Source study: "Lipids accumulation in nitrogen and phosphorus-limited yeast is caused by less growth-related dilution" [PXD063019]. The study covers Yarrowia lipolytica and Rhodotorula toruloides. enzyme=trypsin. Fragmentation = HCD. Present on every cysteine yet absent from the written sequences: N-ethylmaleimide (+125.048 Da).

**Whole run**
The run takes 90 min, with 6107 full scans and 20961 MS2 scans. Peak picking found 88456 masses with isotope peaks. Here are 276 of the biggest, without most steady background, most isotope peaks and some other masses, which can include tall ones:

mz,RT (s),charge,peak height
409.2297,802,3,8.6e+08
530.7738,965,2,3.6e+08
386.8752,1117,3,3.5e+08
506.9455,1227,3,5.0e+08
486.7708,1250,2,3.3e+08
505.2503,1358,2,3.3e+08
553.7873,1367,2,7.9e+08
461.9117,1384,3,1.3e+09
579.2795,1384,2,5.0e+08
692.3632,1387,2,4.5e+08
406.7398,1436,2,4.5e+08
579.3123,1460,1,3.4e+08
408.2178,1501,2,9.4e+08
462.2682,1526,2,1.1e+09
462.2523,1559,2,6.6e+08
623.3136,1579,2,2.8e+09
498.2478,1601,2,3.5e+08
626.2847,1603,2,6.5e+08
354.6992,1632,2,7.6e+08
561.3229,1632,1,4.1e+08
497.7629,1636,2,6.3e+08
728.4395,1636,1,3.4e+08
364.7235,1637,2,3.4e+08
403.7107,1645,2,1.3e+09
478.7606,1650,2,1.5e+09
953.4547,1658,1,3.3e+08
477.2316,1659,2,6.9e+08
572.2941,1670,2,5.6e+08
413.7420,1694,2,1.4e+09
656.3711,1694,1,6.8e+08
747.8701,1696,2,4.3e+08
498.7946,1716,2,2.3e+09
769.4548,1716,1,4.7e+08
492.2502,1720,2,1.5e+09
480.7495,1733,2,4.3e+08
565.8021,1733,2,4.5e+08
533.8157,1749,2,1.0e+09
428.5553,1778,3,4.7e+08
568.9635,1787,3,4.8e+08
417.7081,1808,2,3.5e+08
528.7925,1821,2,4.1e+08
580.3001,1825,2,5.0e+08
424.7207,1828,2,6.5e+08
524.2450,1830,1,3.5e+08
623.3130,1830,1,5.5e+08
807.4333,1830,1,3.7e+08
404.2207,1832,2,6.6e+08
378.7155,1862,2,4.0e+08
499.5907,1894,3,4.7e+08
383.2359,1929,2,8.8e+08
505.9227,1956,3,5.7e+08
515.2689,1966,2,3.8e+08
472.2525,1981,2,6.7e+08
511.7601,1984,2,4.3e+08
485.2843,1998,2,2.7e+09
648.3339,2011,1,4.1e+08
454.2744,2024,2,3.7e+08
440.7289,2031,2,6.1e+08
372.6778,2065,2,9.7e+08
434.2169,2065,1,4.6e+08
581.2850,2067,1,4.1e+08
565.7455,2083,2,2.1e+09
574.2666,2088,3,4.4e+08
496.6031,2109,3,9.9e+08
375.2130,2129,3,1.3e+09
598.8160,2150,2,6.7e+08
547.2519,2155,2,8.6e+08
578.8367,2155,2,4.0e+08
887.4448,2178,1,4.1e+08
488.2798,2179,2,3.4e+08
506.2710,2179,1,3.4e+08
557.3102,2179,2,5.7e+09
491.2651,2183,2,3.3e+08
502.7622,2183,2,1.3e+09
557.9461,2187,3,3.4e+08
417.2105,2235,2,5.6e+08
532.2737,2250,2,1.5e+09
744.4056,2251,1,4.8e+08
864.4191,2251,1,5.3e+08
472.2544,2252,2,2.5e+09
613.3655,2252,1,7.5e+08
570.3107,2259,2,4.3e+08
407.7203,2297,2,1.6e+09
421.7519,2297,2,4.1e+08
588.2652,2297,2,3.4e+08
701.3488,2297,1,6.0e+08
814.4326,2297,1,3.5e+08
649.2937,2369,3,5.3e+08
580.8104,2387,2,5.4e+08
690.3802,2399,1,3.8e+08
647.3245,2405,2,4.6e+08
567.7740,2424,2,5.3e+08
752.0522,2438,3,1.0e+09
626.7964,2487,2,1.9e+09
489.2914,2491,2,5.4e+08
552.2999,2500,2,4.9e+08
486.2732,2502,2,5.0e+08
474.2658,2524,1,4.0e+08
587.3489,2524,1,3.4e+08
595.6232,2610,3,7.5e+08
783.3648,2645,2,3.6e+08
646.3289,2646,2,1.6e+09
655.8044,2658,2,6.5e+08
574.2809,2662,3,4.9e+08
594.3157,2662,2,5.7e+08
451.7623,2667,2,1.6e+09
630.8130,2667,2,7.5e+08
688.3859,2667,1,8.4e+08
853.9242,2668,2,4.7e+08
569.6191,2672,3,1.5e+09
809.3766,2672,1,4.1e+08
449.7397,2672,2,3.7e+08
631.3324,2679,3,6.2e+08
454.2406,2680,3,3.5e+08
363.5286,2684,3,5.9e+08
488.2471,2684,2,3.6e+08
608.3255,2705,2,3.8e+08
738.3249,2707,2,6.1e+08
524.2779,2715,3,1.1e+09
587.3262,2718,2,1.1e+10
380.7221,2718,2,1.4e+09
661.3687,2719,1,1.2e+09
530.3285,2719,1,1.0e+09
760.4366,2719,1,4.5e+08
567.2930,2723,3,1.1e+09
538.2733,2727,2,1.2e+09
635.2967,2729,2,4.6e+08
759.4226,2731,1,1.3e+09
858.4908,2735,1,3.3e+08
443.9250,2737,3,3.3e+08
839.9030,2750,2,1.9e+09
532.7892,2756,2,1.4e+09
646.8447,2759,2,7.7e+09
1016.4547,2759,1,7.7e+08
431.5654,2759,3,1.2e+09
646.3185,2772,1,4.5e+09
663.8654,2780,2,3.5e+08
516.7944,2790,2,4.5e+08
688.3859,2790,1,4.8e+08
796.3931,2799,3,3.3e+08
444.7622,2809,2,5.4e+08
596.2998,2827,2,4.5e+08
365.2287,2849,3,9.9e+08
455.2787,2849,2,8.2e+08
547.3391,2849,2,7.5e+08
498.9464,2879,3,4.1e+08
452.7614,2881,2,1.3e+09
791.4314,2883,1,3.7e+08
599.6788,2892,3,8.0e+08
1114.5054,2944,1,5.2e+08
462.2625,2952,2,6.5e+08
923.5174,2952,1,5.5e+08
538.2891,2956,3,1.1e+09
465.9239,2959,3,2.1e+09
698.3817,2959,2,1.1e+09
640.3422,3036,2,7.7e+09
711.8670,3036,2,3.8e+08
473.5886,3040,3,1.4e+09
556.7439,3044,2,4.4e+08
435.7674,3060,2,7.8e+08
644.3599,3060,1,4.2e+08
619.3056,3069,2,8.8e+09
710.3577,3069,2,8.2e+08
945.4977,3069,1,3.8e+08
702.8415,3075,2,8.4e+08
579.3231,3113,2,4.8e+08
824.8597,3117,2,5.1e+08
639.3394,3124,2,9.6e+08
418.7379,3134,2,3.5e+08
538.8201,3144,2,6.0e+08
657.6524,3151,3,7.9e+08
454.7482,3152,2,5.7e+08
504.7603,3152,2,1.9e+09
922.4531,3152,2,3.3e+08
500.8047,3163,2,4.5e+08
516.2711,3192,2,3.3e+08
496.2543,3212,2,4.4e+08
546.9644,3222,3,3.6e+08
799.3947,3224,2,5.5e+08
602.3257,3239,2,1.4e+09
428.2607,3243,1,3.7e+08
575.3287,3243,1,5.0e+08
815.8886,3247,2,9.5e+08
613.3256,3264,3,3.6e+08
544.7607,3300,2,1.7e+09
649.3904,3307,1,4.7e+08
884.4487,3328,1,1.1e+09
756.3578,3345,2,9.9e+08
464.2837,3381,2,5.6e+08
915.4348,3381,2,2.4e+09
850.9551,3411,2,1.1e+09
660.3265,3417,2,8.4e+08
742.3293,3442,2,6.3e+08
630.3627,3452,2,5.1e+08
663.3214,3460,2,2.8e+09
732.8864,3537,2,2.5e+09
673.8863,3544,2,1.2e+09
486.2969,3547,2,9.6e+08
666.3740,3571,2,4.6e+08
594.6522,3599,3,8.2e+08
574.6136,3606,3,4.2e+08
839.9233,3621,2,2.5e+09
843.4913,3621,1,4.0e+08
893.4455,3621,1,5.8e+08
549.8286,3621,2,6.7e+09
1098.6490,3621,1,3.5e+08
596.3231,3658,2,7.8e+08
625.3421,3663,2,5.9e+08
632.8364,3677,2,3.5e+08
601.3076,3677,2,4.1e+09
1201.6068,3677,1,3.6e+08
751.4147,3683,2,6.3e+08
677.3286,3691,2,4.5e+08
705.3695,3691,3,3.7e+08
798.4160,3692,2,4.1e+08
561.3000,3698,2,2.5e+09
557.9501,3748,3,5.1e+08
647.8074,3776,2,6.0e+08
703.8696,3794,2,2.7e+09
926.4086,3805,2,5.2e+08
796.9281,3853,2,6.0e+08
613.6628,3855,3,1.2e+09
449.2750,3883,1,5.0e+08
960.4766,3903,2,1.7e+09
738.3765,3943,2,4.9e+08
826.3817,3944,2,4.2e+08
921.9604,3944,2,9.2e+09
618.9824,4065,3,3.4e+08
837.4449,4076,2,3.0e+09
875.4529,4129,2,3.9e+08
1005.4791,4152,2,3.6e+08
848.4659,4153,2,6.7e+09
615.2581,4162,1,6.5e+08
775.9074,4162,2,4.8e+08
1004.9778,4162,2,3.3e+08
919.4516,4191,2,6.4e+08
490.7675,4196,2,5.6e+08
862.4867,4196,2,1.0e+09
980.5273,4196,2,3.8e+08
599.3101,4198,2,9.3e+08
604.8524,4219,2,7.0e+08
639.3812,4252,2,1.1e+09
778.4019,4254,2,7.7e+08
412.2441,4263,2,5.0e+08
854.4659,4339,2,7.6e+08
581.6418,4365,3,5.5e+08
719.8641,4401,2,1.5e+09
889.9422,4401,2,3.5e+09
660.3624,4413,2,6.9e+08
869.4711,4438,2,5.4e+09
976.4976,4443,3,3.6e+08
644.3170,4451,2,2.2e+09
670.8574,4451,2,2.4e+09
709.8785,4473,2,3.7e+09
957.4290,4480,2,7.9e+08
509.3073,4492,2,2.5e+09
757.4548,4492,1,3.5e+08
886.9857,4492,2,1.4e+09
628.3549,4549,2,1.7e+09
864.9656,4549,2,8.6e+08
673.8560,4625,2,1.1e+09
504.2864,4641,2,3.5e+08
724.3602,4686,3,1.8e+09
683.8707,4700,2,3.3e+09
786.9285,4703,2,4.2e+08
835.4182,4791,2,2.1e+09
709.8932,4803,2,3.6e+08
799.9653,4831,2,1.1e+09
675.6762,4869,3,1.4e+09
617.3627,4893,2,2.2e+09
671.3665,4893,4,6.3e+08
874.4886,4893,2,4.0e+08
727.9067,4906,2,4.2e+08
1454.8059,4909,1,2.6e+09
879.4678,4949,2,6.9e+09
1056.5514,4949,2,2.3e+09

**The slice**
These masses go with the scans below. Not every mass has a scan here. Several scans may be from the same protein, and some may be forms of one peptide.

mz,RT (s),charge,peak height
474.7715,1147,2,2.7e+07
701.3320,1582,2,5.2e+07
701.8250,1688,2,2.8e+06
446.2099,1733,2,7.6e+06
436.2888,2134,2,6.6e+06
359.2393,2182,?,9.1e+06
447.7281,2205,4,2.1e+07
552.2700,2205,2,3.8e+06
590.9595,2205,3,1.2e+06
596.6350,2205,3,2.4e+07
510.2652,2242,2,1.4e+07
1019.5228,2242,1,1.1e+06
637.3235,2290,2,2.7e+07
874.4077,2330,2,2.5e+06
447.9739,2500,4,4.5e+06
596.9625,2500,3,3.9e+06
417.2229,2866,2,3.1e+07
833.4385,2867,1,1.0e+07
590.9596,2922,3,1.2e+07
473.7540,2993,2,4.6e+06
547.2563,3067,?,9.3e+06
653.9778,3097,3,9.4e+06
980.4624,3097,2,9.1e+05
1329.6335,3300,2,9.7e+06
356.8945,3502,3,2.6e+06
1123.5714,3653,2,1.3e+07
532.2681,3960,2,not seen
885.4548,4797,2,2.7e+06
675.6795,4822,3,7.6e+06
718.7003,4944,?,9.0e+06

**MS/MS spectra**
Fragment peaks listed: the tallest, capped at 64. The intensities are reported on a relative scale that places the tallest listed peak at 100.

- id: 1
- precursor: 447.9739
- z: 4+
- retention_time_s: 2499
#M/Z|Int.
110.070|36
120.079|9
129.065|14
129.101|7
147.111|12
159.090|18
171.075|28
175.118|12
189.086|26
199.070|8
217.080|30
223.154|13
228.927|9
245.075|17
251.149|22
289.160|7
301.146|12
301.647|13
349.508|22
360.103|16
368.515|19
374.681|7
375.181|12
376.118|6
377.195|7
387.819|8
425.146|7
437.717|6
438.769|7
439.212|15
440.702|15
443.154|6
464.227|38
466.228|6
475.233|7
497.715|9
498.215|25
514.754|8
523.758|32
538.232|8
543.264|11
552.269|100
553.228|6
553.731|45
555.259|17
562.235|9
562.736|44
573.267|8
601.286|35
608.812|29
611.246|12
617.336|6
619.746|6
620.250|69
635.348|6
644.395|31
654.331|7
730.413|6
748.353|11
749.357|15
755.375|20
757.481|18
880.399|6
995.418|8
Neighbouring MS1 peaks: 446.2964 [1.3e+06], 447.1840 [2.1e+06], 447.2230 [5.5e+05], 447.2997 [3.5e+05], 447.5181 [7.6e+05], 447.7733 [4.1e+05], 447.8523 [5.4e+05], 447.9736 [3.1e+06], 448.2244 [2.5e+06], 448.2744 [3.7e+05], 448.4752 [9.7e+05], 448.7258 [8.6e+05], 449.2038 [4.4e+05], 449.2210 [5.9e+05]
First choice: WN(deam)GTIIGPGHTVHENR 90%
Protein: BY PROTMAP: gi|472582001|gb|EMS19709.1| ubiquitin-conjugating enzyme E2 variant [Rhodosporidium toruloides NP11] gi|647395050|emb|CDR36286.1| RHTO0S01e18316g1_1 [Rhodosporidium toruloides] (FGENESH: predicted gene_1.827, A0A0K3CCS3)
Peak identities: 175.118 y1, 289.160 y2, 555.259 y4, 654.331 y5, 755.375 y6, 475.233 y8(2+), 523.758 y9(2+), 349.508 y9(3+), 552.269 y10(2+), 368.515 y10(3+), 608.812 y11(2+), 573.267 b5, 538.232 y4-17, 437.717 y7-18(2+), 466.228 y8-18(2+), 514.754 y9-18(2+), 543.264 y10-18(2+), 443.154 b4-17, 110.070 imm. H, 159.090 imm. W

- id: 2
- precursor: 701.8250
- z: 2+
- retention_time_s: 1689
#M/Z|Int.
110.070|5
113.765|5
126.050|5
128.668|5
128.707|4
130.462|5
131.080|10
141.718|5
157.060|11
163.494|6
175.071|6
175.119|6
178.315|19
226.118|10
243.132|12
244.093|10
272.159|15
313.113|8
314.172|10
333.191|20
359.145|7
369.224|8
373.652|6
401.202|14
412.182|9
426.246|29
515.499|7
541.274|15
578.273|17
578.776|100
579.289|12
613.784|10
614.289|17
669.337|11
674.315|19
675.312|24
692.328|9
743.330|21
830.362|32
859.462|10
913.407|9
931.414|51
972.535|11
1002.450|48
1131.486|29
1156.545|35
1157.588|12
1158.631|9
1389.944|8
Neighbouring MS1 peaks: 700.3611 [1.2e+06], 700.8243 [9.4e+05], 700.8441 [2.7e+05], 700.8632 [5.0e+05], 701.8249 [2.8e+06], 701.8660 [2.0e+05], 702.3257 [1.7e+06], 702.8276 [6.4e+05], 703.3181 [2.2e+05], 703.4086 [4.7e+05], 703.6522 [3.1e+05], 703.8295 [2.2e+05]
First choice: SALEATSSDN(deam)GPPR 99%
Protein: Inositol hexakisphosphate and diphosphoinositol-pentakisphosphate kinase (AAT19DRAFT_10341, A0A2T0A0H9)
Peak identities: 175.119 y1, 369.224 y3, 426.246 y4, 541.274 y5, 743.330 y7, 830.362 y8, 931.414 y9, 1002.450 y10, 272.159 b3, 401.202 b4, 1131.486 b12, 913.407 y9-18, 613.784 y12-18(2+), 131.080 a2, 157.060 int. SS-18, 175.071 int. SS, 243.132 int. LE, 314.172 int. ALE

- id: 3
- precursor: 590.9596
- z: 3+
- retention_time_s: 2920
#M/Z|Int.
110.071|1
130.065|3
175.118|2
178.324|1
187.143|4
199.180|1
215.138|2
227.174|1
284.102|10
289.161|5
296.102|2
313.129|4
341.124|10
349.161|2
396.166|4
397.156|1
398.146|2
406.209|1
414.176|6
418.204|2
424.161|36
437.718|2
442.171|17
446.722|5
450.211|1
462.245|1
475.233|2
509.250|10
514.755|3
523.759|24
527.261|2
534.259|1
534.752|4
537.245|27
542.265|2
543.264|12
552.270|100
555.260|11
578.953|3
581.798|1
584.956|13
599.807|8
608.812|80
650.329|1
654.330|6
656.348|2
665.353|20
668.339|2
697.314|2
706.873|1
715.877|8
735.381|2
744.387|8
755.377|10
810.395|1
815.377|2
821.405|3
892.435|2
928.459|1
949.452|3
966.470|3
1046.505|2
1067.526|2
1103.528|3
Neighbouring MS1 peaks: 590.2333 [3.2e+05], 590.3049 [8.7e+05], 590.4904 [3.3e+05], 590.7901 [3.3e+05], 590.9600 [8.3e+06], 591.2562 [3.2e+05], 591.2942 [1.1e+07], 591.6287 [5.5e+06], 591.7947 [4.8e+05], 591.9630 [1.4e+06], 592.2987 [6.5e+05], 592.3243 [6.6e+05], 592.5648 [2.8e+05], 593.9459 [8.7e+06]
Relative to scan 1, the neutral mass is about 18.01 Da lighter. Recurring here: scan 1's y1, y2, y5, y6, y8(2+), y9(2+) and y10(2+). Shifted by that mass: that scan's b5 to 555.260.
First choice: WN(-nh3)GTIIGPGHTVHENR 75%
Protein: BY PROTMAP: gi|472582001|gb|EMS19709.1| ubiquitin-conjugating enzyme E2 variant [Rhodosporidium toruloides NP11] gi|647395050|emb|CDR36286.1| RHTO0S01e18316g1_1 [Rhodosporidium toruloides] (FGENESH: predicted gene_1.827, A0A0K3CCS3), if the peptide is right
Peak identities: 175.118 y1, 289.161 y2, 418.204 y3, 654.330 y5, 755.377 y6, 892.435 y7, 446.722 y7(2+), 949.452 y8, 475.233 y8(2+), 1046.505 y9, 523.759 y9(2+), 1103.528 y10, 552.270 y10(2+), 665.353 y12(2+), 715.877 y13(2+), 744.387 y14(2+), 284.102 b2, 341.124 b3, 442.171 b4, 555.260 b5, 668.339 b6, 608.812 b12(2+), 437.718 y7-18(2+), 514.755 y9-18(2+), 543.264 y10-18(2+), 656.348 y12-18(2+), 706.873 y13-18(2+), 735.381 y14-18(2+), 424.161 b4-18, 537.245 b5-18, 650.329 b6-18, 599.807 b12-18(2+), 313.129 a3, 414.176 a4, 527.261 a5, 584.956 p-18(3+), 187.143 int. TI-28, 199.180 int. II-28, 215.138 int. TI, 227.174 int. II, 349.161 int. GPGH, 110.071 imm. H

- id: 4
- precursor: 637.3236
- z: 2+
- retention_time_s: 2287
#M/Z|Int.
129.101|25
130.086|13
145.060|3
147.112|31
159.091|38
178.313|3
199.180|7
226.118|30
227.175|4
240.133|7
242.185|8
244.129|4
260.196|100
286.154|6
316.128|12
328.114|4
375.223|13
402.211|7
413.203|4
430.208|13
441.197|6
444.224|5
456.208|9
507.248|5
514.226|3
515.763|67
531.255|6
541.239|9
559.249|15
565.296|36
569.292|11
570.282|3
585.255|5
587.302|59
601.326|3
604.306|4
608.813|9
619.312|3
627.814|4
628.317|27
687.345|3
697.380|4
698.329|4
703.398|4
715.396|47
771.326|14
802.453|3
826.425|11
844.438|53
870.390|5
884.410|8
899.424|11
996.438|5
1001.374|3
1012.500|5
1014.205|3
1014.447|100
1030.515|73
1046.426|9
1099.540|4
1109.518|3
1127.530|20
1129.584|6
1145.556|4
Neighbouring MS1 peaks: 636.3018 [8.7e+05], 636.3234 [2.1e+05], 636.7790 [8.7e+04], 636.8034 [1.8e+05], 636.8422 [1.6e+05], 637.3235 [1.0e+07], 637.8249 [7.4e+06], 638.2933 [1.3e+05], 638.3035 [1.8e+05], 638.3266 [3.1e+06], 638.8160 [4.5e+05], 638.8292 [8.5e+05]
First choice: GSVWEKPDDLK 99%
Protein: Formin binding protein (AAT19DRAFT_12149, A0A2T0AFE2)
Peak identities: 147.112 y1, 260.196 y2, 375.223 y3, 587.302 y5, 715.396 y6, 844.438 y7, 1030.515 y8, 515.763 y8(2+), 1129.584 y9, 565.296 y9(2+), 608.813 y10(2+), 145.060 b2, 244.129 b3, 430.208 b4, 559.249 b5, 687.345 b6, 899.424 b8, 1014.447 b9, 1127.530 b10, 129.101 y1-18, 130.086 y1-17, 242.185 y2-18, 569.292 y5-18, 697.380 y6-18, 826.425 y7-18, 1012.500 y8-18, 507.248 y8-17(2+), 226.118 b3-18, 541.239 b5-18, 996.438 b9-18, 1109.518 b10-18, 402.211 a4, 531.255 a5, 1099.540 a10, 628.317 p-18(2+), 286.154 int. VW, 316.128 int. WE, 328.114 int. PDD, 441.197 int. PDDL, 444.224 int. WEK, 456.208 int. KPDD, 159.091 imm. W

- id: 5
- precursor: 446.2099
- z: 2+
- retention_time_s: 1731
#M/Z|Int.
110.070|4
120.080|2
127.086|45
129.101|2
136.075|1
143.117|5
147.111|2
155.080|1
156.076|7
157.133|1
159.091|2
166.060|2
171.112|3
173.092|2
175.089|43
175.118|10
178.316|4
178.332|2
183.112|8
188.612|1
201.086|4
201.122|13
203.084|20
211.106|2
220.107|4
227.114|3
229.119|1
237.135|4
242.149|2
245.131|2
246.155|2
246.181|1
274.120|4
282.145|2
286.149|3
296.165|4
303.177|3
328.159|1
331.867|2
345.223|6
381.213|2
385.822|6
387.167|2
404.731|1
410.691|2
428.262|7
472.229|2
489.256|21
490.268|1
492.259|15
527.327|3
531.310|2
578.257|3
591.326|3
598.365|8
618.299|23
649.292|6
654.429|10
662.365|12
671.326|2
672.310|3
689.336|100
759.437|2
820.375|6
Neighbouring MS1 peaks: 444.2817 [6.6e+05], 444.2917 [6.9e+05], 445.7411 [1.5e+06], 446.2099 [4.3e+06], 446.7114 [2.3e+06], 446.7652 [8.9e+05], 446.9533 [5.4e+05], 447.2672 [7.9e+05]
First choice: AMAEWQR 55%; or AMAWEQR 20%
Two adjacent residues could be the other way round.
Peak identities (best match): 175.118 y1, 303.177 y2, 489.256 y3, 618.299 y4, 689.336 y5, 820.375 y6, 410.691 y6(2+), 203.084 b2, 274.120 b3, 286.149 y2-17, 472.229 y3-17, 671.326 y5-18, 672.310 y5-17, 175.089 a2, 173.092 int. AE-28, 201.086 int. AE, 387.167 int. AEW, 159.091 imm. W

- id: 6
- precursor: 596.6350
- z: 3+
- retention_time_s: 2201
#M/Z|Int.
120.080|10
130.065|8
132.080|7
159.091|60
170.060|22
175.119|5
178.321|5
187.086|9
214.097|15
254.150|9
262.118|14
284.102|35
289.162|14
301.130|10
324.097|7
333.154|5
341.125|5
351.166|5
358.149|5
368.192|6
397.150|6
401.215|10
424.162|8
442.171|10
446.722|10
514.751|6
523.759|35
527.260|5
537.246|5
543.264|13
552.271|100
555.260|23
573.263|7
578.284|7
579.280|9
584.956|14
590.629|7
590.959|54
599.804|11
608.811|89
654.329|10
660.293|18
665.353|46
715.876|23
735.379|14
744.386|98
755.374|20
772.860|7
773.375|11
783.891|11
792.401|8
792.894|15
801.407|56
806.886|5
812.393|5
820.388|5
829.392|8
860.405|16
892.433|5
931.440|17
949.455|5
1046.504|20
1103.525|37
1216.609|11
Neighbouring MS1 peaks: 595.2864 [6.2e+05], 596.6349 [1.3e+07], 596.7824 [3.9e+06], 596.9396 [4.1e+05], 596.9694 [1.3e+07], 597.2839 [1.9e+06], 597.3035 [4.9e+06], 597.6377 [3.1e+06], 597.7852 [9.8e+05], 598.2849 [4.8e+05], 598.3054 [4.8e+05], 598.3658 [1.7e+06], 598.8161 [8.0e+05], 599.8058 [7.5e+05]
Compared with scan 1, the neutral mass is about 0.98 Da lighter. Shared peaks include that scan's y1, y2, y4, y5, y6, y9(2+), y10(2+) and y11(2+).
First choice: WNGTIIGPGHTVHENR 99%
Protein: BY PROTMAP: gi|472582001|gb|EMS19709.1| ubiquitin-conjugating enzyme E2 variant [Rhodosporidium toruloides NP11] gi|647395050|emb|CDR36286.1| RHTO0S01e18316g1_1 [Rhodosporidium toruloides] (FGENESH: predicted gene_1.827, A0A0K3CCS3)
Peak identities: 175.119 y1, 289.162 y2, 555.260 y4, 654.329 y5, 755.374 y6, 892.433 y7, 446.722 y7(2+), 949.455 y8, 1046.504 y9, 523.759 y9(2+), 1103.525 y10, 552.271 y10(2+), 1216.609 y11, 608.811 y11(2+), 665.353 y12(2+), 715.876 y13(2+), 744.386 y14(2+), 801.407 y15(2+), 301.130 b2, 358.149 b3, 537.246 y4-18, 931.440 y8-18, 514.751 y9-18(2+), 543.264 y10-18(2+), 599.804 y11-18(2+), 735.379 y14-18(2+), 792.401 y15-18(2+), 792.894 y15-17(2+), 284.102 b2-17, 341.125 b3-17, 442.171 b4-17, 590.629 p-18(3+), 590.959 p-17(3+), 159.091 imm. W

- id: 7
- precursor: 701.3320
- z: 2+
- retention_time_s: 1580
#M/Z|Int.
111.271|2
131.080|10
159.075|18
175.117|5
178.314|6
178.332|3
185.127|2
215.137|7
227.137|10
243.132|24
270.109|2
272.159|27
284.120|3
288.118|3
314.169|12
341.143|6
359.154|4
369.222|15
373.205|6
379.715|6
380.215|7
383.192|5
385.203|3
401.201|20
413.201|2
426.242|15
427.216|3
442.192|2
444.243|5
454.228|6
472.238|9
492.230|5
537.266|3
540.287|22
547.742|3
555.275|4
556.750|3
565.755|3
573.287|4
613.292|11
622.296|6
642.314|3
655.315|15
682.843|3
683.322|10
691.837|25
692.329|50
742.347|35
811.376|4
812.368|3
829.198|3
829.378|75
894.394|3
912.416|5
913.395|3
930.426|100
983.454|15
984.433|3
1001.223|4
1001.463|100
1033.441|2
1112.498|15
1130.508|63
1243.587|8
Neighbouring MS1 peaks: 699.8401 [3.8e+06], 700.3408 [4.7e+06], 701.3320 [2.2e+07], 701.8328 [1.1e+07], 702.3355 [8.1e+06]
Compared with scan 2, the neutral mass is about 0.99 Da lighter. Recurring here: that scan's b3, b4, y1, y3 and y4. Moved by the same mass: that scan's y5 to 540.287, y7 to 742.347, y8 to 829.378, y9 to 930.426, y10 to 1001.463.
First choice: SALEATSSDNGPPR 99%
Protein: Inositol hexakisphosphate and diphosphoinositol-pentakisphosphate kinase (AAT19DRAFT_10341, A0A2T0A0H9)
Peak identities: 175.117 y1, 369.222 y3, 426.242 y4, 540.287 y5, 655.315 y6, 742.347 y7, 829.378 y8, 930.426 y9, 1001.463 y10, 565.755 y11(2+), 1243.587 y12, 622.296 y12(2+), 159.075 b2, 272.159 b3, 401.201 b4, 472.238 b5, 573.287 b6, 1033.441 b11, 811.376 y8-18, 912.416 y9-18, 913.395 y9-17, 983.454 y10-18, 984.433 y10-17, 492.230 y10-18(2+), 556.750 y11-18(2+), 613.292 y12-18(2+), 383.192 b4-18, 454.228 b5-18, 555.275 b6-18, 642.314 b7-18, 131.080 a2, 373.205 a4, 444.243 a5, 692.329 p-18(2+), 185.127 int. AL, 215.137 int. LE-28, 243.132 int. LE, 314.169 int. ALE

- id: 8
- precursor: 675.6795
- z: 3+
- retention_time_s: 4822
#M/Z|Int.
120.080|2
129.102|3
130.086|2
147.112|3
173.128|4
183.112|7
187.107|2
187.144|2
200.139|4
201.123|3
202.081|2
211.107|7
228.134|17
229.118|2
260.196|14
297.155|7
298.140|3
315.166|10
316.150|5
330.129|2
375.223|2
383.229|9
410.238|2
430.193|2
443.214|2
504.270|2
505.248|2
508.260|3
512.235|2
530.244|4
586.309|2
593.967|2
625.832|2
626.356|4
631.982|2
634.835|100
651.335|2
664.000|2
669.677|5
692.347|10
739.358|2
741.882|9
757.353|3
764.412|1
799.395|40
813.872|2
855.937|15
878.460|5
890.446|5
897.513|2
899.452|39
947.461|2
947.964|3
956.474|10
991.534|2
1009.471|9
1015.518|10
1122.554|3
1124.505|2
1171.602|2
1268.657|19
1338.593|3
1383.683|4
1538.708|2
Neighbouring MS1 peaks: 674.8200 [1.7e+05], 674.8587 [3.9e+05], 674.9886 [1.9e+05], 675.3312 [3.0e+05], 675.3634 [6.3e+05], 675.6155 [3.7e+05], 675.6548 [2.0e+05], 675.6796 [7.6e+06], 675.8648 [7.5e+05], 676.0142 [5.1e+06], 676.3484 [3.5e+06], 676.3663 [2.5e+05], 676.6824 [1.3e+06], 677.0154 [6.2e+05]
First choice: LNSLDVDPGVHNLFEDLK 99%
Protein: Fimbrin (RHTO0S_31e00364g, A0A061BK08)
Peak identities: 147.112 y1, 260.196 y2, 375.223 y3, 504.270 y4, 651.335 y5, 764.412 y6, 878.460 y7, 1015.518 y8, 508.260 y8(2+), 1171.602 y10, 586.309 y10(2+), 1268.657 y11, 634.835 y11(2+), 1383.683 y12, 692.347 y12(2+), 741.882 y13(2+), 799.395 y14(2+), 855.937 y15(2+), 899.452 y16(2+), 956.474 y17(2+), 228.134 b2, 315.166 b3, 129.102 y1-18, 130.086 y1-17, 625.832 y11-18(2+), 890.446 y16-18(2+), 947.461 y17-18(2+), 947.964 y17-17(2+), 211.107 b2-17, 297.155 b3-18, 298.140 b3-17, 410.238 b4-18, 739.358 b7-18, 200.139 a2, 669.677 p-18(3+), 173.128 int. SL-28, 183.112 int. SL-18, 201.123 int. SL, 202.081 int. NS, 229.118 int. LD, 316.150 int. SLD, 330.129 int. DVD, 430.193 int. NSLD, 443.214 int. LDVD, 505.248 int. PGVHN, 120.080 imm. F

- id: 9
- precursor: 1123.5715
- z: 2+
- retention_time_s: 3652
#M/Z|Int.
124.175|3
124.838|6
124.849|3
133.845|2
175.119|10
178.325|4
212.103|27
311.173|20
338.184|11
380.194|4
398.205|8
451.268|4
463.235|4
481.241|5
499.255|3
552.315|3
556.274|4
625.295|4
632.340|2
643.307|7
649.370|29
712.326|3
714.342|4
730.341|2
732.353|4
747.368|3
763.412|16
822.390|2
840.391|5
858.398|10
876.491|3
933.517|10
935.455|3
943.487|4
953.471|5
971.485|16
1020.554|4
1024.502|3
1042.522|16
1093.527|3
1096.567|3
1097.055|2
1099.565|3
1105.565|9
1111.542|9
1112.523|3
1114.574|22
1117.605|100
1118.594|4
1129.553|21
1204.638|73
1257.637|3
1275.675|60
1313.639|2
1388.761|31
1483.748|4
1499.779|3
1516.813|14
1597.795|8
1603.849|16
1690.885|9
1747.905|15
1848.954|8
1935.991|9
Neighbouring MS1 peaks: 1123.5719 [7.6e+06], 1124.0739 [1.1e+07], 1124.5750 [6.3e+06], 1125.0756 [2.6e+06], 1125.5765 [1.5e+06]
First choice: PNVSTGSSQLASPSGLNPTLYR 99%
Protein: BY PROTMAP: gi|647398612|emb|CDR42669.1| RHTO0S07e02762g2_1 [Rhodosporidium toruloides] (FGENESH: predicted gene_7.59, A0A0K3CFU7)
Peak identities: 175.119 y1, 338.184 y2, 451.268 y3, 552.315 y4, 649.370 y5, 763.412 y6, 876.491 y7, 933.517 y8, 1020.554 y9, 1117.605 y10, 1204.638 y11, 1275.675 y12, 1388.761 y13, 1516.813 y14, 1603.849 y15, 1690.885 y16, 1747.905 y17, 1848.954 y18, 1935.991 y19, 212.103 b2, 311.173 b3, 398.205 b4, 499.255 b5, 556.274 b6, 643.307 b7, 730.341 b8, 858.398 b9, 971.485 b10, 1042.522 b11, 1129.553 b12, 1313.639 b14, 1483.748 b16, 1597.795 b17, 632.340 y5-17, 1499.779 y14-17, 380.194 b4-18, 481.241 b5-18, 625.295 b7-18, 712.326 b8-18, 840.391 b9-18, 953.471 b10-18, 1024.502 b11-18, 1111.542 b12-18, 1112.523 b12-17, 943.487 a10, 1114.574 p-18(2+)

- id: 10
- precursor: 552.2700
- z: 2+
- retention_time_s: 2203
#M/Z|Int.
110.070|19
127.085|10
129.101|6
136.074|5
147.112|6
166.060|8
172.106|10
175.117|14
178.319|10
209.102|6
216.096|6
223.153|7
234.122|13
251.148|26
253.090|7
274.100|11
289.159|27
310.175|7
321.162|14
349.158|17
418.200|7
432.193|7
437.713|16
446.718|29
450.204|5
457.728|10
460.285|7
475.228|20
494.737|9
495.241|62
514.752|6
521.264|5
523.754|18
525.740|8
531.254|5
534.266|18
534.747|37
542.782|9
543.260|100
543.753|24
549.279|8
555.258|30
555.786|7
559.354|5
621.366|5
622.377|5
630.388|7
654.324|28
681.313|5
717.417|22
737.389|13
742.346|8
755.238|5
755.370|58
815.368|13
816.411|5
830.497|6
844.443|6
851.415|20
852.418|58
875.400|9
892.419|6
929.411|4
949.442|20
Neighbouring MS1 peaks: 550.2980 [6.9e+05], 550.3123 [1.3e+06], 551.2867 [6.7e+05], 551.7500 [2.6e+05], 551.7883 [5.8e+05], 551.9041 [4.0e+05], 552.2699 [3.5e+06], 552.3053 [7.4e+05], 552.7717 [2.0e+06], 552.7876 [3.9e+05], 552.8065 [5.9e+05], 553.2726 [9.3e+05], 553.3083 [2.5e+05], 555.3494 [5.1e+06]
Against scan 6, the neutral mass is about 684.36 Da lighter. The two peak together, so the shorter may have broken off the longer in the ion source. The peaks in common include that scan's y1, y2, y4, y5, y6, y7(2+), y8 and y9(2+).
First choice: GPGHTVHENR 99%
Protein: BY PROTMAP: gi|472582001|gb|EMS19709.1| ubiquitin-conjugating enzyme E2 variant [Rhodosporidium toruloides NP11] gi|647395050|emb|CDR36286.1| RHTO0S01e18316g1_1 [Rhodosporidium toruloides] (FGENESH: predicted gene_1.827, A0A0K3CCS3)
Peak identities: 175.117 y1, 289.159 y2, 418.200 y3, 555.258 y4, 654.324 y5, 755.370 y6, 446.718 y7(2+), 949.442 y8, 475.228 y8(2+), 523.754 y9(2+), 349.158 b4, 450.204 b5, 815.368 b8, 929.411 b9, 875.400 y7-17, 437.713 y7-18(2+), 514.752 y9-18(2+), 432.193 b5-18, 127.085 a2, 321.162 a4, 543.260 p-18(2+), 543.753 p-17(2+), 110.070 imm. H

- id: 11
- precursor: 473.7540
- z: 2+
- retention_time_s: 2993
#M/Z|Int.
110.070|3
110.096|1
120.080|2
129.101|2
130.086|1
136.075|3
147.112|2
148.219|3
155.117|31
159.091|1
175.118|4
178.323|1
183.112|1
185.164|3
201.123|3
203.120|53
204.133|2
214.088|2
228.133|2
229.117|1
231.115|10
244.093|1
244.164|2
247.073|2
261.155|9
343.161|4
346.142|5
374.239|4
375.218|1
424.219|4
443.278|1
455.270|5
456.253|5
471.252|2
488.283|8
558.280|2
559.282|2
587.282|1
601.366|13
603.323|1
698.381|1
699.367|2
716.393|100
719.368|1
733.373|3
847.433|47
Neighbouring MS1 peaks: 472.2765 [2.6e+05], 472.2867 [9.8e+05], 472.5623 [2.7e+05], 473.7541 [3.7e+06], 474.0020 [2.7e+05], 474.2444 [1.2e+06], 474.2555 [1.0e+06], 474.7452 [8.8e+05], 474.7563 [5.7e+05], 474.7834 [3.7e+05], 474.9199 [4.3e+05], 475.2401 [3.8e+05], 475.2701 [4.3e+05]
First choice: VMDLNLGGK 99%
Protein: STE/STE11 protein kinase (Rt10032_c07g3308, A0A511KFY3)
Peak identities: 147.112 y1, 204.133 y2, 261.155 y3, 374.239 y4, 488.283 y5, 601.366 y6, 716.393 y7, 847.433 y8, 424.219 y8(2+), 231.115 b2, 346.142 b3, 129.101 y1-18, 130.086 y1-17, 471.252 y5-17, 698.381 y7-18, 699.367 y7-17, 203.120 a2, 201.123 int. DL-28, 228.133 int. LN, 229.117 int. DL, 247.073 int. MD, 343.161 int. DLN

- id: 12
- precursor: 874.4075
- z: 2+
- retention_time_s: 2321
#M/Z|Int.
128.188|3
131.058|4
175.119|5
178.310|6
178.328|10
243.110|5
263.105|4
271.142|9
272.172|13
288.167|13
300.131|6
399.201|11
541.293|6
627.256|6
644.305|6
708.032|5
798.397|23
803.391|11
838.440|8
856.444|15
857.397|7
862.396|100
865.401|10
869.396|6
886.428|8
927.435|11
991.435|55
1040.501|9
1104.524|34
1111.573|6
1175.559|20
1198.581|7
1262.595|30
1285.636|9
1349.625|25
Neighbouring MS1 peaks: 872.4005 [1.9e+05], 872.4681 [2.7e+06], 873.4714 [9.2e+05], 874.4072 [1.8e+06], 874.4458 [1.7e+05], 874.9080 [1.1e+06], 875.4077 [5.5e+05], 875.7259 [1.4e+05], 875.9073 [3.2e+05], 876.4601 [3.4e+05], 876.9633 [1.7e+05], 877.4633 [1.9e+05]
First choice: VGNQSSALEPNM(ox)TMPR 60%; or VGNQSSALEPNMTM(ox)PR 40%
The peaks do not settle the modification site.
Protein: Inositol hexakisphosphate and diphosphoinositol-pentakisphosphate kinase (AAT19DRAFT_10341, A0A2T0A0H9)
Peak identities (best match): 175.119 y1, 272.172 y2, 862.396 y7, 991.435 y8, 1104.524 y9, 1175.559 y10, 1262.595 y11, 1349.625 y12, 271.142 b3, 399.201 b4, 644.305 b7, 886.428 b9, 798.397 y7-64, 927.435 y8-64, 869.396 b9-17, 865.401 p-18(2+), 243.110 int. NQ, 300.131 int. GNQ

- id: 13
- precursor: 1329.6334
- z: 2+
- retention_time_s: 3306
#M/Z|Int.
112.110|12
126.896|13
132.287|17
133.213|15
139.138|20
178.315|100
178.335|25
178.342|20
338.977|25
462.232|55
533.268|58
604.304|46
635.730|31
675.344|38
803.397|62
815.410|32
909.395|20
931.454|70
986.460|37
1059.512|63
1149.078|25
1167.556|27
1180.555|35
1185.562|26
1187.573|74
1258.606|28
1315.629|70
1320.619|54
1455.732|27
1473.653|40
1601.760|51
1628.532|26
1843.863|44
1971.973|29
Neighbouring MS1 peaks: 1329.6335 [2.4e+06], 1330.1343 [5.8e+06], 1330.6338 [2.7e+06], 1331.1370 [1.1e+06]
First choice: GGALSGLMGAGGGAGASAGAGAGAGAGAAAAGGSGGK 90%
Protein: Fimbrin (RHTO0S_31e00364g, A0A061BK08)
Peak identities: 462.232 y6, 533.268 y7, 604.304 y8, 675.344 y9, 803.397 y11, 931.454 y13, 1059.512 y15, 1187.573 y17, 1258.606 y18, 1315.629 y19, 1601.760 y23, 1843.863 y27, 1180.555 y33(2+), 815.410 b10, 986.460 b13, 1185.562 b16, 1167.556 b16-18, 1320.619 p-18(2+)

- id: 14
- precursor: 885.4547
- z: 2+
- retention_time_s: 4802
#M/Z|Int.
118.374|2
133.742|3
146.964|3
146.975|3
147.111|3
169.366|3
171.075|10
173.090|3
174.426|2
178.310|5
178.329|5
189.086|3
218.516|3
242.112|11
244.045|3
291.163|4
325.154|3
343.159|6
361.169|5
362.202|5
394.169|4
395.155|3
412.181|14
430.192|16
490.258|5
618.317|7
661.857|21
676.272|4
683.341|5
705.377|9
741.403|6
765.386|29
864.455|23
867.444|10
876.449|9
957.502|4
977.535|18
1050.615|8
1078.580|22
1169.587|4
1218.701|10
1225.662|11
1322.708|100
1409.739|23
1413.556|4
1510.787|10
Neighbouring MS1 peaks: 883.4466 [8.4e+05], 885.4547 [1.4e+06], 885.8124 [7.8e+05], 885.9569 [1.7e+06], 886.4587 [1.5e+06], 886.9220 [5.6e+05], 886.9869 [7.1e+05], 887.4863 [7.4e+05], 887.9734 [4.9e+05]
First choice: STATSPFTLVFQQAGSK 99%
Protein: Amino acid transmembrane transporter (Rt10032_c05g2206, A0A511KCT6)
Peak identities: 147.111 y1, 291.163 y3, 362.202 y4, 490.258 y5, 618.317 y6, 765.386 y7, 864.455 y8, 977.535 y9, 1078.580 y10, 1225.662 y11, 1322.708 y12, 661.857 y12(2+), 1409.739 y13, 705.377 y13(2+), 1510.787 y14, 189.086 b2, 361.169 b4, 171.075 b2-18, 242.112 b3-18, 343.159 b4-18, 430.192 b5-18, 876.449 p-18(2+), 173.090 int. TA

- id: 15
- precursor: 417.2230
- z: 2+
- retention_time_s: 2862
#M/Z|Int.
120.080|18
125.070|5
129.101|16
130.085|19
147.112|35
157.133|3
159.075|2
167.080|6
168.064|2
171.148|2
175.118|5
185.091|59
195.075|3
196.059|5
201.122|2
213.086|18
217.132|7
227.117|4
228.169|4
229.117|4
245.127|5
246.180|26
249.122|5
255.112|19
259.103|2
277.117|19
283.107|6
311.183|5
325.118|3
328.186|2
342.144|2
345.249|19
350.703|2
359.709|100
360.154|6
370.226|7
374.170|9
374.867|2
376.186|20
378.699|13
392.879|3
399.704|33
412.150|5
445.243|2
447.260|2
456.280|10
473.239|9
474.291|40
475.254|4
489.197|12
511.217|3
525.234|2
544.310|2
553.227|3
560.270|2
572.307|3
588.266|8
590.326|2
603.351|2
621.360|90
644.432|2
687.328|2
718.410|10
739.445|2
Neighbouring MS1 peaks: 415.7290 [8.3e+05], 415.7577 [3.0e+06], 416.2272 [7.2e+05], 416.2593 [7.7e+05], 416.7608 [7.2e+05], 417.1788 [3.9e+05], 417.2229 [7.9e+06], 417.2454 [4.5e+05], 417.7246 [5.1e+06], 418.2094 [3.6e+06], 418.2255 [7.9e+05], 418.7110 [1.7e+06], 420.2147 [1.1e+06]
First choice: DPFEVVK 99%
Protein: a variant or close relative of Inositol hexakisphosphate and diphosphoinositol-pentakisphosphate kinase (AAT19DRAFT_10341, A0A2T0A0H9)
Peak identities: 147.112 y1, 246.180 y2, 345.249 y3, 474.291 y4, 621.360 y5, 311.183 y5(2+), 718.410 y6, 359.709 y6(2+), 213.086 b2, 360.154 b3, 489.197 b4, 588.266 b5, 687.328 b6, 129.101 y1-18, 130.085 y1-17, 228.169 y2-18, 456.280 y4-18, 603.351 y5-18, 350.703 y6-18(2+), 195.075 b2-18, 342.144 b3-18, 185.091 a2, 560.270 a5, 201.122 int. EV-28, 217.132 int. PF-28, 229.117 int. EV, 245.127 int. PF, 249.122 int. FE-28, 277.117 int. FE, 328.186 int. EVV, 374.170 int. PFE, 376.186 int. FEV, 473.239 int. PFEV, 475.254 int. FEVV, 572.307 int. PFEVV, 120.080 imm. F

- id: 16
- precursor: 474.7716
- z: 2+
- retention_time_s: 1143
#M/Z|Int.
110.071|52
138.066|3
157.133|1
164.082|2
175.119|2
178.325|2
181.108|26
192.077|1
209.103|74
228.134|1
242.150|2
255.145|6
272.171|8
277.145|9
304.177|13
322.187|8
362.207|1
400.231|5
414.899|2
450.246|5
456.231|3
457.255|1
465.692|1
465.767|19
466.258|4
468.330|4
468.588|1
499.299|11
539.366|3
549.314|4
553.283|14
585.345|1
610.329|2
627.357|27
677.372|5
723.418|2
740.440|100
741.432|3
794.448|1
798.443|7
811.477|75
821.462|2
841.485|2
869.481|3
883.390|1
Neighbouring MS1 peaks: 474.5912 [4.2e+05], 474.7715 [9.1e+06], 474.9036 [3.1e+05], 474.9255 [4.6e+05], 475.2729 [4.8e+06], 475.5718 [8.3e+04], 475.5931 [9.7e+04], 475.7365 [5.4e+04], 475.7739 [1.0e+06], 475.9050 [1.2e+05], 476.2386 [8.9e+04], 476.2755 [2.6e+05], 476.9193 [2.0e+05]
First choice: HALQVQPR 99%
Protein: Inositol hexakisphosphate and diphosphoinositol-pentakisphosphate kinase (AAT19DRAFT_10341, A0A2T0A0H9)
Peak identities: 175.119 y1, 272.171 y2, 400.231 y3, 499.299 y4, 627.357 y5, 740.440 y6, 811.477 y7, 209.103 b2, 322.187 b3, 450.246 b4, 549.314 b5, 677.372 b6, 255.145 y2-17, 610.329 y5-17, 723.418 y6-17, 362.207 y6-17(2+), 794.448 y7-17, 304.177 b3-18, 181.108 a2, 465.767 p-18(2+), 466.258 p-17(2+), 228.134 int. QV, 242.150 int. LQ, 110.071 imm. H

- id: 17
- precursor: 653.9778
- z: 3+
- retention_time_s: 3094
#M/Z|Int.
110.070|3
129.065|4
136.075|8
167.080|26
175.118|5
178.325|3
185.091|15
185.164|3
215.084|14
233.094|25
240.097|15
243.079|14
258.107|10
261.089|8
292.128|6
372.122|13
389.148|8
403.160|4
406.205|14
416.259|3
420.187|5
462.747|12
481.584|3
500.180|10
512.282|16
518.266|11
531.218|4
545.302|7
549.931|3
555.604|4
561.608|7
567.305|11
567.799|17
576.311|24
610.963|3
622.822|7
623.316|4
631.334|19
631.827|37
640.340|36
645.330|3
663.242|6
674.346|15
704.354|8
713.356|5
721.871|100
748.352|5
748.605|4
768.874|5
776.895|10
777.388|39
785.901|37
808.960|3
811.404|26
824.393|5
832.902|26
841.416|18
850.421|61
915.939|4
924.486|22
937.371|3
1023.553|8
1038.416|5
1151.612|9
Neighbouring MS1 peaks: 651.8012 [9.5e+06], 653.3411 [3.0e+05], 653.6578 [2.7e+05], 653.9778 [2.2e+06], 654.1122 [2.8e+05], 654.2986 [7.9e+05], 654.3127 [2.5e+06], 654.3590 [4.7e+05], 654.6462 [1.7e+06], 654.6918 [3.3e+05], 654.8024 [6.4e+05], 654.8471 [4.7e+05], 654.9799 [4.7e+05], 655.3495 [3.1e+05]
First choice: EMEQYQQVLHEEQLR 99%
Protein: BY PROTMAP: gi|647398612|emb|CDR42669.1| RHTO0S07e02762g2_1 [Rhodosporidium toruloides] (FGENESH: predicted gene_7.59, A0A0K3CFU7)
Peak identities: 175.118 y1, 416.259 y3, 545.302 y4, 674.346 y5, 811.404 y6, 406.205 y6(2+), 924.486 y7, 462.747 y7(2+), 1023.553 y8, 512.282 y8(2+), 1151.612 y9, 576.311 y9(2+), 640.340 y10(2+), 721.871 y11(2+), 785.901 y12(2+), 850.421 y13(2+), 915.939 y14(2+), 610.963 y14(3+), 261.089 b2, 937.371 b7, 567.305 y9-18(2+), 567.799 y9-17(2+), 631.334 y10-18(2+), 631.827 y10-17(2+), 713.356 y11-17(2+), 776.895 y12-18(2+), 777.388 y12-17(2+), 841.416 y13-18(2+), 243.079 b2-18, 372.122 b3-18, 500.180 b4-18, 663.242 b5-18, 233.094 a2, 240.097 int. EQ-18, 258.107 int. EQ, 292.128 int. QY, 389.148 int. MEQ, 420.187 int. QYQ, 110.070 imm. H, 136.075 imm. Y

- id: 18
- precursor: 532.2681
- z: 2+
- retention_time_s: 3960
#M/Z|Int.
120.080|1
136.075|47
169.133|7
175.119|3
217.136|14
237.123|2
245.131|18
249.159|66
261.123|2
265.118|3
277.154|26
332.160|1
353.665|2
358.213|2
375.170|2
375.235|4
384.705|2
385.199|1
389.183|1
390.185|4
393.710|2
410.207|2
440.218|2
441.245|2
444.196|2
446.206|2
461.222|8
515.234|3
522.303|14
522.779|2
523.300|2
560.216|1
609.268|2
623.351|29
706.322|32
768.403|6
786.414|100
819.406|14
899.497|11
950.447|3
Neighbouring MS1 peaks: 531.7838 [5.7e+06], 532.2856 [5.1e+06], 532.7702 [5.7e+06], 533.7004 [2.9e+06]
First choice: LMIPYACK 95%
Protein: DNA-directed RNA polymerase subunit beta (FGENESH: predicted gene_13.239, A0A0K3CNJ3)
Peak identities: 375.170 y2, 446.206 y3, 609.268 y4, 706.322 y5, 353.665 y5(2+), 819.406 y6, 410.207 y6(2+), 950.447 y7, 245.131 b2, 358.213 b3, 217.136 a2, 332.160 int. PYA, 560.216 int. PYAC, 136.075 imm. Y

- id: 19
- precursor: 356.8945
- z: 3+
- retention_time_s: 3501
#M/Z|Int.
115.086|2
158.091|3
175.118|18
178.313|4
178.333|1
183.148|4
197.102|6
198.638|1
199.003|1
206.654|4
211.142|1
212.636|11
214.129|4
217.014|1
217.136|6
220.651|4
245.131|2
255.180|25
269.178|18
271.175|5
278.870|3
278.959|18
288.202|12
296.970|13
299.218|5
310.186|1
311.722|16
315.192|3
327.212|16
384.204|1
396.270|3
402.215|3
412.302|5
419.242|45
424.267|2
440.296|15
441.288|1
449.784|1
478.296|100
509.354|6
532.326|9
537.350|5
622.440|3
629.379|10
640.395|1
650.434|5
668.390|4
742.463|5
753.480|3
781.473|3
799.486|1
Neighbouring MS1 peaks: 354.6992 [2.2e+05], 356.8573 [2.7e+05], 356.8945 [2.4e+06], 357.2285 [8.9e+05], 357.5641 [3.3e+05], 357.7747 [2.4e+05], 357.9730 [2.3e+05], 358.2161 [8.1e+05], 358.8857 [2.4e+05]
First choice: IGRLPIMLR 99%
Protein: DNA-directed RNA polymerase subunit beta (FGENESH: predicted gene_13.239, A0A0K3CNJ3)
Peak identities: 175.118 y1, 288.202 y2, 419.242 y3, 532.326 y4, 629.379 y5, 315.192 y5(2+), 742.463 y6, 449.784 y7(2+), 478.296 y8(2+), 327.212 b3, 440.296 b4, 220.651 b4(2+), 537.350 b5, 269.178 b5(2+), 650.434 b6, 781.473 b7, 158.091 y1-17, 271.175 y2-17, 402.215 y3-17, 310.186 b3-17, 299.218 a3, 412.302 a4, 509.354 a5, 622.440 a6, 753.480 a7, 183.148 int. LP-28, 211.142 int. LP, 214.129 int. GR, 217.136 int. IM-28, 245.131 int. IM, 424.267 int. GRLP

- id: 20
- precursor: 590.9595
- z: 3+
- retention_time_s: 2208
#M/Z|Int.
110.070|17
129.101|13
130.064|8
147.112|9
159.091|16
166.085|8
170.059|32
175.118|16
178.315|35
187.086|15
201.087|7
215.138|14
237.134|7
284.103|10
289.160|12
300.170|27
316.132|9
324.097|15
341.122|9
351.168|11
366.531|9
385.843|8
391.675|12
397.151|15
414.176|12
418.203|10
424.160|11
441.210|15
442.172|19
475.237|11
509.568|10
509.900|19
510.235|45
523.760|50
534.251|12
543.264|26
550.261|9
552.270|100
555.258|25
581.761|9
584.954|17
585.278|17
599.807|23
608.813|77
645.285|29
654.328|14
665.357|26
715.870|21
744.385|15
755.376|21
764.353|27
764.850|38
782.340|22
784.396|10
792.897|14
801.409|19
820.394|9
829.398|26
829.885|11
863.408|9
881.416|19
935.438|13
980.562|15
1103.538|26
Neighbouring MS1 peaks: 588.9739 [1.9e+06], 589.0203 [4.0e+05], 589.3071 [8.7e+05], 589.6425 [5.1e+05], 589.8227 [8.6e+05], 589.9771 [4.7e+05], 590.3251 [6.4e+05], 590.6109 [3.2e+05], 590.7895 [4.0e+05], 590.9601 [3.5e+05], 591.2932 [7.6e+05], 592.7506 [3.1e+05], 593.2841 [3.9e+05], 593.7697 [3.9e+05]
Relative to scan 6, the neutral mass is about 17.03 Da lighter. Shared peaks include that scan's y5, y6, y9(2+), y10, y10(2+), y12(2+), y13(2+) and y14(2+). Moved by the same mass, divided by the ion's charge: scan 6's b2 to 284.103, b3 to 341.122, y15(2+) to 792.897.
First choice: WN(-nh3)GTIIGPGHTVHENR 75%
Protein: BY PROTMAP: gi|472582001|gb|EMS19709.1| ubiquitin-conjugating enzyme E2 variant [Rhodosporidium toruloides NP11] gi|647395050|emb|CDR36286.1| RHTO0S01e18316g1_1 [Rhodosporidium toruloides] (FGENESH: predicted gene_1.827, A0A0K3CCS3), if the peptide is right
Peak identities: 175.118 y1, 289.160 y2, 418.203 y3, 654.328 y5, 755.376 y6, 475.237 y8(2+), 523.760 y9(2+), 1103.538 y10, 552.270 y10(2+), 665.357 y12(2+), 715.870 y13(2+), 744.385 y14(2+), 792.897 y15(2+), 284.103 b2, 341.122 b3, 442.172 b4, 555.258 b5, 608.813 b12(2+), 543.264 y10-18(2+), 784.396 y15-17(2+), 324.097 b3-17, 424.160 b4-18, 550.261 b11-18(2+), 599.807 b12-18(2+), 414.176 a4, 584.954 p-18(3+), 585.278 p-17(3+), 215.138 int. TI, 237.134 int. VH, 110.070 imm. H, 159.091 imm. W

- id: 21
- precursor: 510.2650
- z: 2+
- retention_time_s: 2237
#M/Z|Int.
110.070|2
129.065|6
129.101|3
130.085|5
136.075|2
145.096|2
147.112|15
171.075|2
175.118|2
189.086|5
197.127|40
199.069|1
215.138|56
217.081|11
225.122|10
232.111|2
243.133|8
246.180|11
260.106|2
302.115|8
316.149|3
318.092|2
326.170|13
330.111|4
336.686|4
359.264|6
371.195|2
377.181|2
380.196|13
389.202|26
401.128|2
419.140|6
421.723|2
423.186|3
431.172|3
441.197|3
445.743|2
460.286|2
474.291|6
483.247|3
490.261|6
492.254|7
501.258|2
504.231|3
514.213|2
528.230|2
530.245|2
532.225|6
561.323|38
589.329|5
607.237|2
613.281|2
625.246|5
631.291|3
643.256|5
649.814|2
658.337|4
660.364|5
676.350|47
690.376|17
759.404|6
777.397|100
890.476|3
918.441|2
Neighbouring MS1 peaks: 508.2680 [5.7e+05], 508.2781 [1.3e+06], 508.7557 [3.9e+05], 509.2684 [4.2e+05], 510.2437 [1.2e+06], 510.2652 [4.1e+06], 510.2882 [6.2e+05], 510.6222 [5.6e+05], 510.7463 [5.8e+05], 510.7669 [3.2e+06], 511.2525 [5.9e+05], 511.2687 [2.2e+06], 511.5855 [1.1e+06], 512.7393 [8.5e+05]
First choice: EITDSDIVK 99%
Protein: Fimbrin (RHTO0S_31e00364g, A0A061BK08)
Peak identities: 147.112 y1, 246.180 y2, 359.264 y3, 474.291 y4, 561.323 y5, 676.350 y6, 777.397 y7, 389.202 y7(2+), 890.476 y8, 445.743 y8(2+), 243.133 b2, 129.101 y1-18, 130.085 y1-17, 658.337 y6-18, 380.196 y7-18(2+), 225.122 b2-18, 326.170 b3-18, 441.197 b4-18, 528.230 b5-18, 643.256 b6-18, 215.138 a2, 501.258 p-18(2+), 189.086 int. TD-28, 199.069 int. TD-18, 217.081 int. TD, 316.149 int. SDI, 318.092 int. DSD, 419.140 int. TDSD

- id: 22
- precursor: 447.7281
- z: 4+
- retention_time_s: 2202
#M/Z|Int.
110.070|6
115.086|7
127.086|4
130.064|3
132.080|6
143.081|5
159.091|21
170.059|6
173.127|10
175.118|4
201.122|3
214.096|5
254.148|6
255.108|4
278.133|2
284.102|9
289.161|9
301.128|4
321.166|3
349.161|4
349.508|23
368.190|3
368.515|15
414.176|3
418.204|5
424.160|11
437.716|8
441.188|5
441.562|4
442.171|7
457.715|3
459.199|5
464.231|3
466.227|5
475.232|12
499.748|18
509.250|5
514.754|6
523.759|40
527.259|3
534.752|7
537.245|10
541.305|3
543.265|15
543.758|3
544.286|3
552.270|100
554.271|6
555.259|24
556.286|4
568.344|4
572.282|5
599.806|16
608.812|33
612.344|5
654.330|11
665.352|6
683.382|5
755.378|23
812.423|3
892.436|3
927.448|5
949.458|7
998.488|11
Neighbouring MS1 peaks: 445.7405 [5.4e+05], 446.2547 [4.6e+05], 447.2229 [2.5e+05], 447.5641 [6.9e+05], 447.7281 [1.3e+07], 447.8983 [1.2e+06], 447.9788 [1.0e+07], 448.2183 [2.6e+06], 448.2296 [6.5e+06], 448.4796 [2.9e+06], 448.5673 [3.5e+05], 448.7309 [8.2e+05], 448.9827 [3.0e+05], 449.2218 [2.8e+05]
Same neutral mass as scan 6, in a different charge state and at about the same time. Shared peaks include that scan's y5, y6, y7, y8, y9(2+), y10(2+), y11(2+) and y12(2+).
First choice: WNGTIIGPGHTVHENR 99%
Protein: BY PROTMAP: gi|472582001|gb|EMS19709.1| ubiquitin-conjugating enzyme E2 variant [Rhodosporidium toruloides NP11] gi|647395050|emb|CDR36286.1| RHTO0S01e18316g1_1 [Rhodosporidium toruloides] (FGENESH: predicted gene_1.827, A0A0K3CCS3)
Peak identities: 175.118 y1, 289.161 y2, 418.204 y3, 555.259 y4, 278.133 y4(2+), 654.330 y5, 755.378 y6, 892.436 y7, 949.458 y8, 475.232 y8(2+), 523.759 y9(2+), 349.508 y9(3+), 552.270 y10(2+), 368.515 y10(3+), 608.812 y11(2+), 665.352 y12(2+), 301.128 b2, 459.199 b4, 572.282 b5, 437.716 y7-18(2+), 466.227 y8-18(2+), 514.754 y9-18(2+), 543.265 y10-18(2+), 543.758 y10-17(2+), 599.806 y11-18(2+), 284.102 b2-17, 441.188 b4-18, 442.171 b4-17, 554.271 b5-18, 544.286 a5, 173.127 int. TV-28, 201.122 int. TV, 349.161 int. GPGH, 110.070 imm. H, 159.091 imm. W

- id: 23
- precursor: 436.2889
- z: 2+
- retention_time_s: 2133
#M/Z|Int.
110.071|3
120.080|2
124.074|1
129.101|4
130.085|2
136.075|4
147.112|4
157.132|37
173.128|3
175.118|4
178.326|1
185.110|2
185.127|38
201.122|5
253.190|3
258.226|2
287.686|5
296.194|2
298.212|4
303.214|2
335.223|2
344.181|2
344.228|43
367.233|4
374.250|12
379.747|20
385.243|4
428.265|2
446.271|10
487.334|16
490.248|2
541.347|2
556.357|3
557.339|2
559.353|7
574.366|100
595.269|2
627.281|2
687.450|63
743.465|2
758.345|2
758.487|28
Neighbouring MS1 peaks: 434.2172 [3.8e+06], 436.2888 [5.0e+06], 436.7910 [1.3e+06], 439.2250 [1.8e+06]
First choice: LAISIARK 99%
Protein: Fimbrin (RHTO0S_31e00364g, A0A061BK08)
Peak identities: 147.112 y1, 303.214 y2, 374.250 y3, 487.334 y4, 574.366 y5, 287.686 y5(2+), 687.450 y6, 344.228 y6(2+), 758.487 y7, 379.747 y7(2+), 185.127 b2, 298.212 b3, 385.243 b4, 129.101 y1-18, 130.085 y1-17, 556.357 y5-18, 557.339 y5-17, 335.223 y6-18(2+), 367.233 b4-18, 157.132 a2, 173.128 int. IS-28, 201.122 int. IS

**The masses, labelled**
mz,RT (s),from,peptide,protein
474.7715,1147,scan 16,HALQVQPR,Inositol hexakisphosphate and diphosphoinositol-pentakisphosphate kinase (A0A2T0A0H9)
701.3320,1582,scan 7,SALEATSSDNGPPR,Inositol hexakisphosphate and diphosphoinositol-pentakisphosphate kinase (A0A2T0A0H9)
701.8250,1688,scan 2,SALEATSSDN(deam)GPPR,Inositol hexakisphosphate and diphosphoinositol-pentakisphosphate kinase (A0A2T0A0H9)
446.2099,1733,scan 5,AMAEWQR (uncertain),-
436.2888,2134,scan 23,LAISIARK,Fimbrin (A0A061BK08)
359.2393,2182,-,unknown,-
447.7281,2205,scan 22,WNGTIIGPGHTVHENR,BY PROTMAP: gi|472582001|gb|EMS19709.1| ubiquitin-conjugating enzyme E2 variant [Rhodosporidium toruloides NP11] gi|647395050|emb|CDR36286.1| RHTO0S01e18316g1_1 [Rhodosporidium toruloides] (A0A0K3CCS3)
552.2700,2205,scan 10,GPGHTVHENR,BY PROTMAP: gi|472582001|gb|EMS19709.1| ubiquitin-conjugating enzyme E2 variant [Rhodosporidium toruloides NP11] gi|647395050|emb|CDR36286.1| RHTO0S01e18316g1_1 [Rhodosporidium toruloides] (A0A0K3CCS3)
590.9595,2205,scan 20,WN(-nh3)GTIIGPGHTVHENR (uncertain),"BY PROTMAP: gi|472582001|gb|EMS19709.1| ubiquitin-conjugating enzyme E2 variant [Rhodosporidium toruloides NP11] gi|647395050|emb|CDR36286.1| RHTO0S01e18316g1_1 [Rhodosporidium toruloides] (A0A0K3CCS3), if the peptide is right"
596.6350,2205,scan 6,WNGTIIGPGHTVHENR,BY PROTMAP: gi|472582001|gb|EMS19709.1| ubiquitin-conjugating enzyme E2 variant [Rhodosporidium toruloides NP11] gi|647395050|emb|CDR36286.1| RHTO0S01e18316g1_1 [Rhodosporidium toruloides] (A0A0K3CCS3)
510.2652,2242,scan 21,EITDSDIVK,Fimbrin (A0A061BK08)
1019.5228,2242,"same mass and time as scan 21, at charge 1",EITDSDIVK,Fimbrin (A0A061BK08)
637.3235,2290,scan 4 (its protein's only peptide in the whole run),GSVWEKPDDLK,Formin binding protein (A0A2T0AFE2) (rests on one peptide)
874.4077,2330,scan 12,VGNQSSALEPNM(ox)TMPR (site uncertain),Inositol hexakisphosphate and diphosphoinositol-pentakisphosphate kinase (A0A2T0A0H9)
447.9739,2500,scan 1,WN(deam)GTIIGPGHTVHENR,BY PROTMAP: gi|472582001|gb|EMS19709.1| ubiquitin-conjugating enzyme E2 variant [Rhodosporidium toruloides NP11] gi|647395050|emb|CDR36286.1| RHTO0S01e18316g1_1 [Rhodosporidium toruloides] (A0A0K3CCS3)
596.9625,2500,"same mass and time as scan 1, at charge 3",WN(deam)GTIIGPGHTVHENR,BY PROTMAP: gi|472582001|gb|EMS19709.1| ubiquitin-conjugating enzyme E2 variant [Rhodosporidium toruloides NP11] gi|647395050|emb|CDR36286.1| RHTO0S01e18316g1_1 [Rhodosporidium toruloides] (A0A0K3CCS3)
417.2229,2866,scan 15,DPFEVVK,a variant or close relative of Inositol hexakisphosphate and diphosphoinositol-pentakisphosphate kinase (A0A2T0A0H9)
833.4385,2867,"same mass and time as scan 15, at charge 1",DPFEVVK,a variant or close relative of Inositol hexakisphosphate and diphosphoinositol-pentakisphosphate kinase (A0A2T0A0H9)
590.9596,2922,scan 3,WN(-nh3)GTIIGPGHTVHENR (uncertain),"BY PROTMAP: gi|472582001|gb|EMS19709.1| ubiquitin-conjugating enzyme E2 variant [Rhodosporidium toruloides NP11] gi|647395050|emb|CDR36286.1| RHTO0S01e18316g1_1 [Rhodosporidium toruloides] (A0A0K3CCS3), if the peptide is right"
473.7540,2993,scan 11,VMDLNLGGK,STE/STE11 protein kinase (A0A511KFY3)
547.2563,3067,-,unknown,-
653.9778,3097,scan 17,EMEQYQQVLHEEQLR,BY PROTMAP: gi|647398612|emb|CDR42669.1| RHTO0S07e02762g2_1 [Rhodosporidium toruloides] (A0A0K3CFU7)
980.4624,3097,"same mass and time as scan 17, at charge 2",EMEQYQQVLHEEQLR,BY PROTMAP: gi|647398612|emb|CDR42669.1| RHTO0S07e02762g2_1 [Rhodosporidium toruloides] (A0A0K3CFU7)
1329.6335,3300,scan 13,GGALSGLMGAGGGAGASAGAGAGAGAGAAAAGGSGGK,Fimbrin (A0A061BK08)
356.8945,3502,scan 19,IGRLPIMLR,DNA-directed RNA polymerase subunit beta (A0A0K3CNJ3)
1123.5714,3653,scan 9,PNVSTGSSQLASPSGLNPTLYR,BY PROTMAP: gi|647398612|emb|CDR42669.1| RHTO0S07e02762g2_1 [Rhodosporidium toruloides] (A0A0K3CFU7)
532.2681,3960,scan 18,LMIPYACK,DNA-directed RNA polymerase subunit beta (A0A0K3CNJ3)
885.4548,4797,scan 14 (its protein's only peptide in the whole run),STATSPFTLVFQQAGSK,Amino acid transmembrane transporter (A0A511KCT6) (rests on one peptide)
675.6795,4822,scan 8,LNSLDVDPGVHNLFEDLK,Fimbrin (A0A061BK08)
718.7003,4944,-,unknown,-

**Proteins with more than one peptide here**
- Scans 1, 6, 10 and 22: 2 peptides of BY PROTMAP: gi|472582001|gb|EMS19709.1| ubiquitin-conjugating enzyme E2 variant [Rhodosporidium toruloides NP11] gi|647395050|emb|CDR36286.1| RHTO0S01e18316g1_1 [Rhodosporidium toruloides] (FGENESH: predicted gene_1.827, A0A0K3CCS3). These scans cover residues 41-56 of its 138 residues. Scans 3 and 20 may belong here too.
- Scans 2, 7, 12, 15 and 16: 4 peptides of Inositol hexakisphosphate and diphosphoinositol-pentakisphosphate kinase (AAT19DRAFT_10341, A0A2T0A0H9) or of its close relatives.
- Scans 8, 13, 21 and 23: 4 peptides of Fimbrin (RHTO0S_31e00364g, A0A061BK08). These scans cover residues 104-140, 449-466, 559-567 and 628-635 of its 672 residues.
- Scans 9 and 17: 2 peptides of BY PROTMAP: gi|647398612|emb|CDR42669.1| RHTO0S07e02762g2_1 [Rhodosporidium toruloides] (FGENESH: predicted gene_7.59, A0A0K3CFU7). These scans cover residues 656-670 and 1205-1226 of its 1399 residues.
- Scans 18 and 19: 2 peptides of DNA-directed RNA polymerase subunit beta (FGENESH: predicted gene_13.239, A0A0K3CNJ3). These scans cover residues 281-289 and 1282-1289 of its 1310 residues.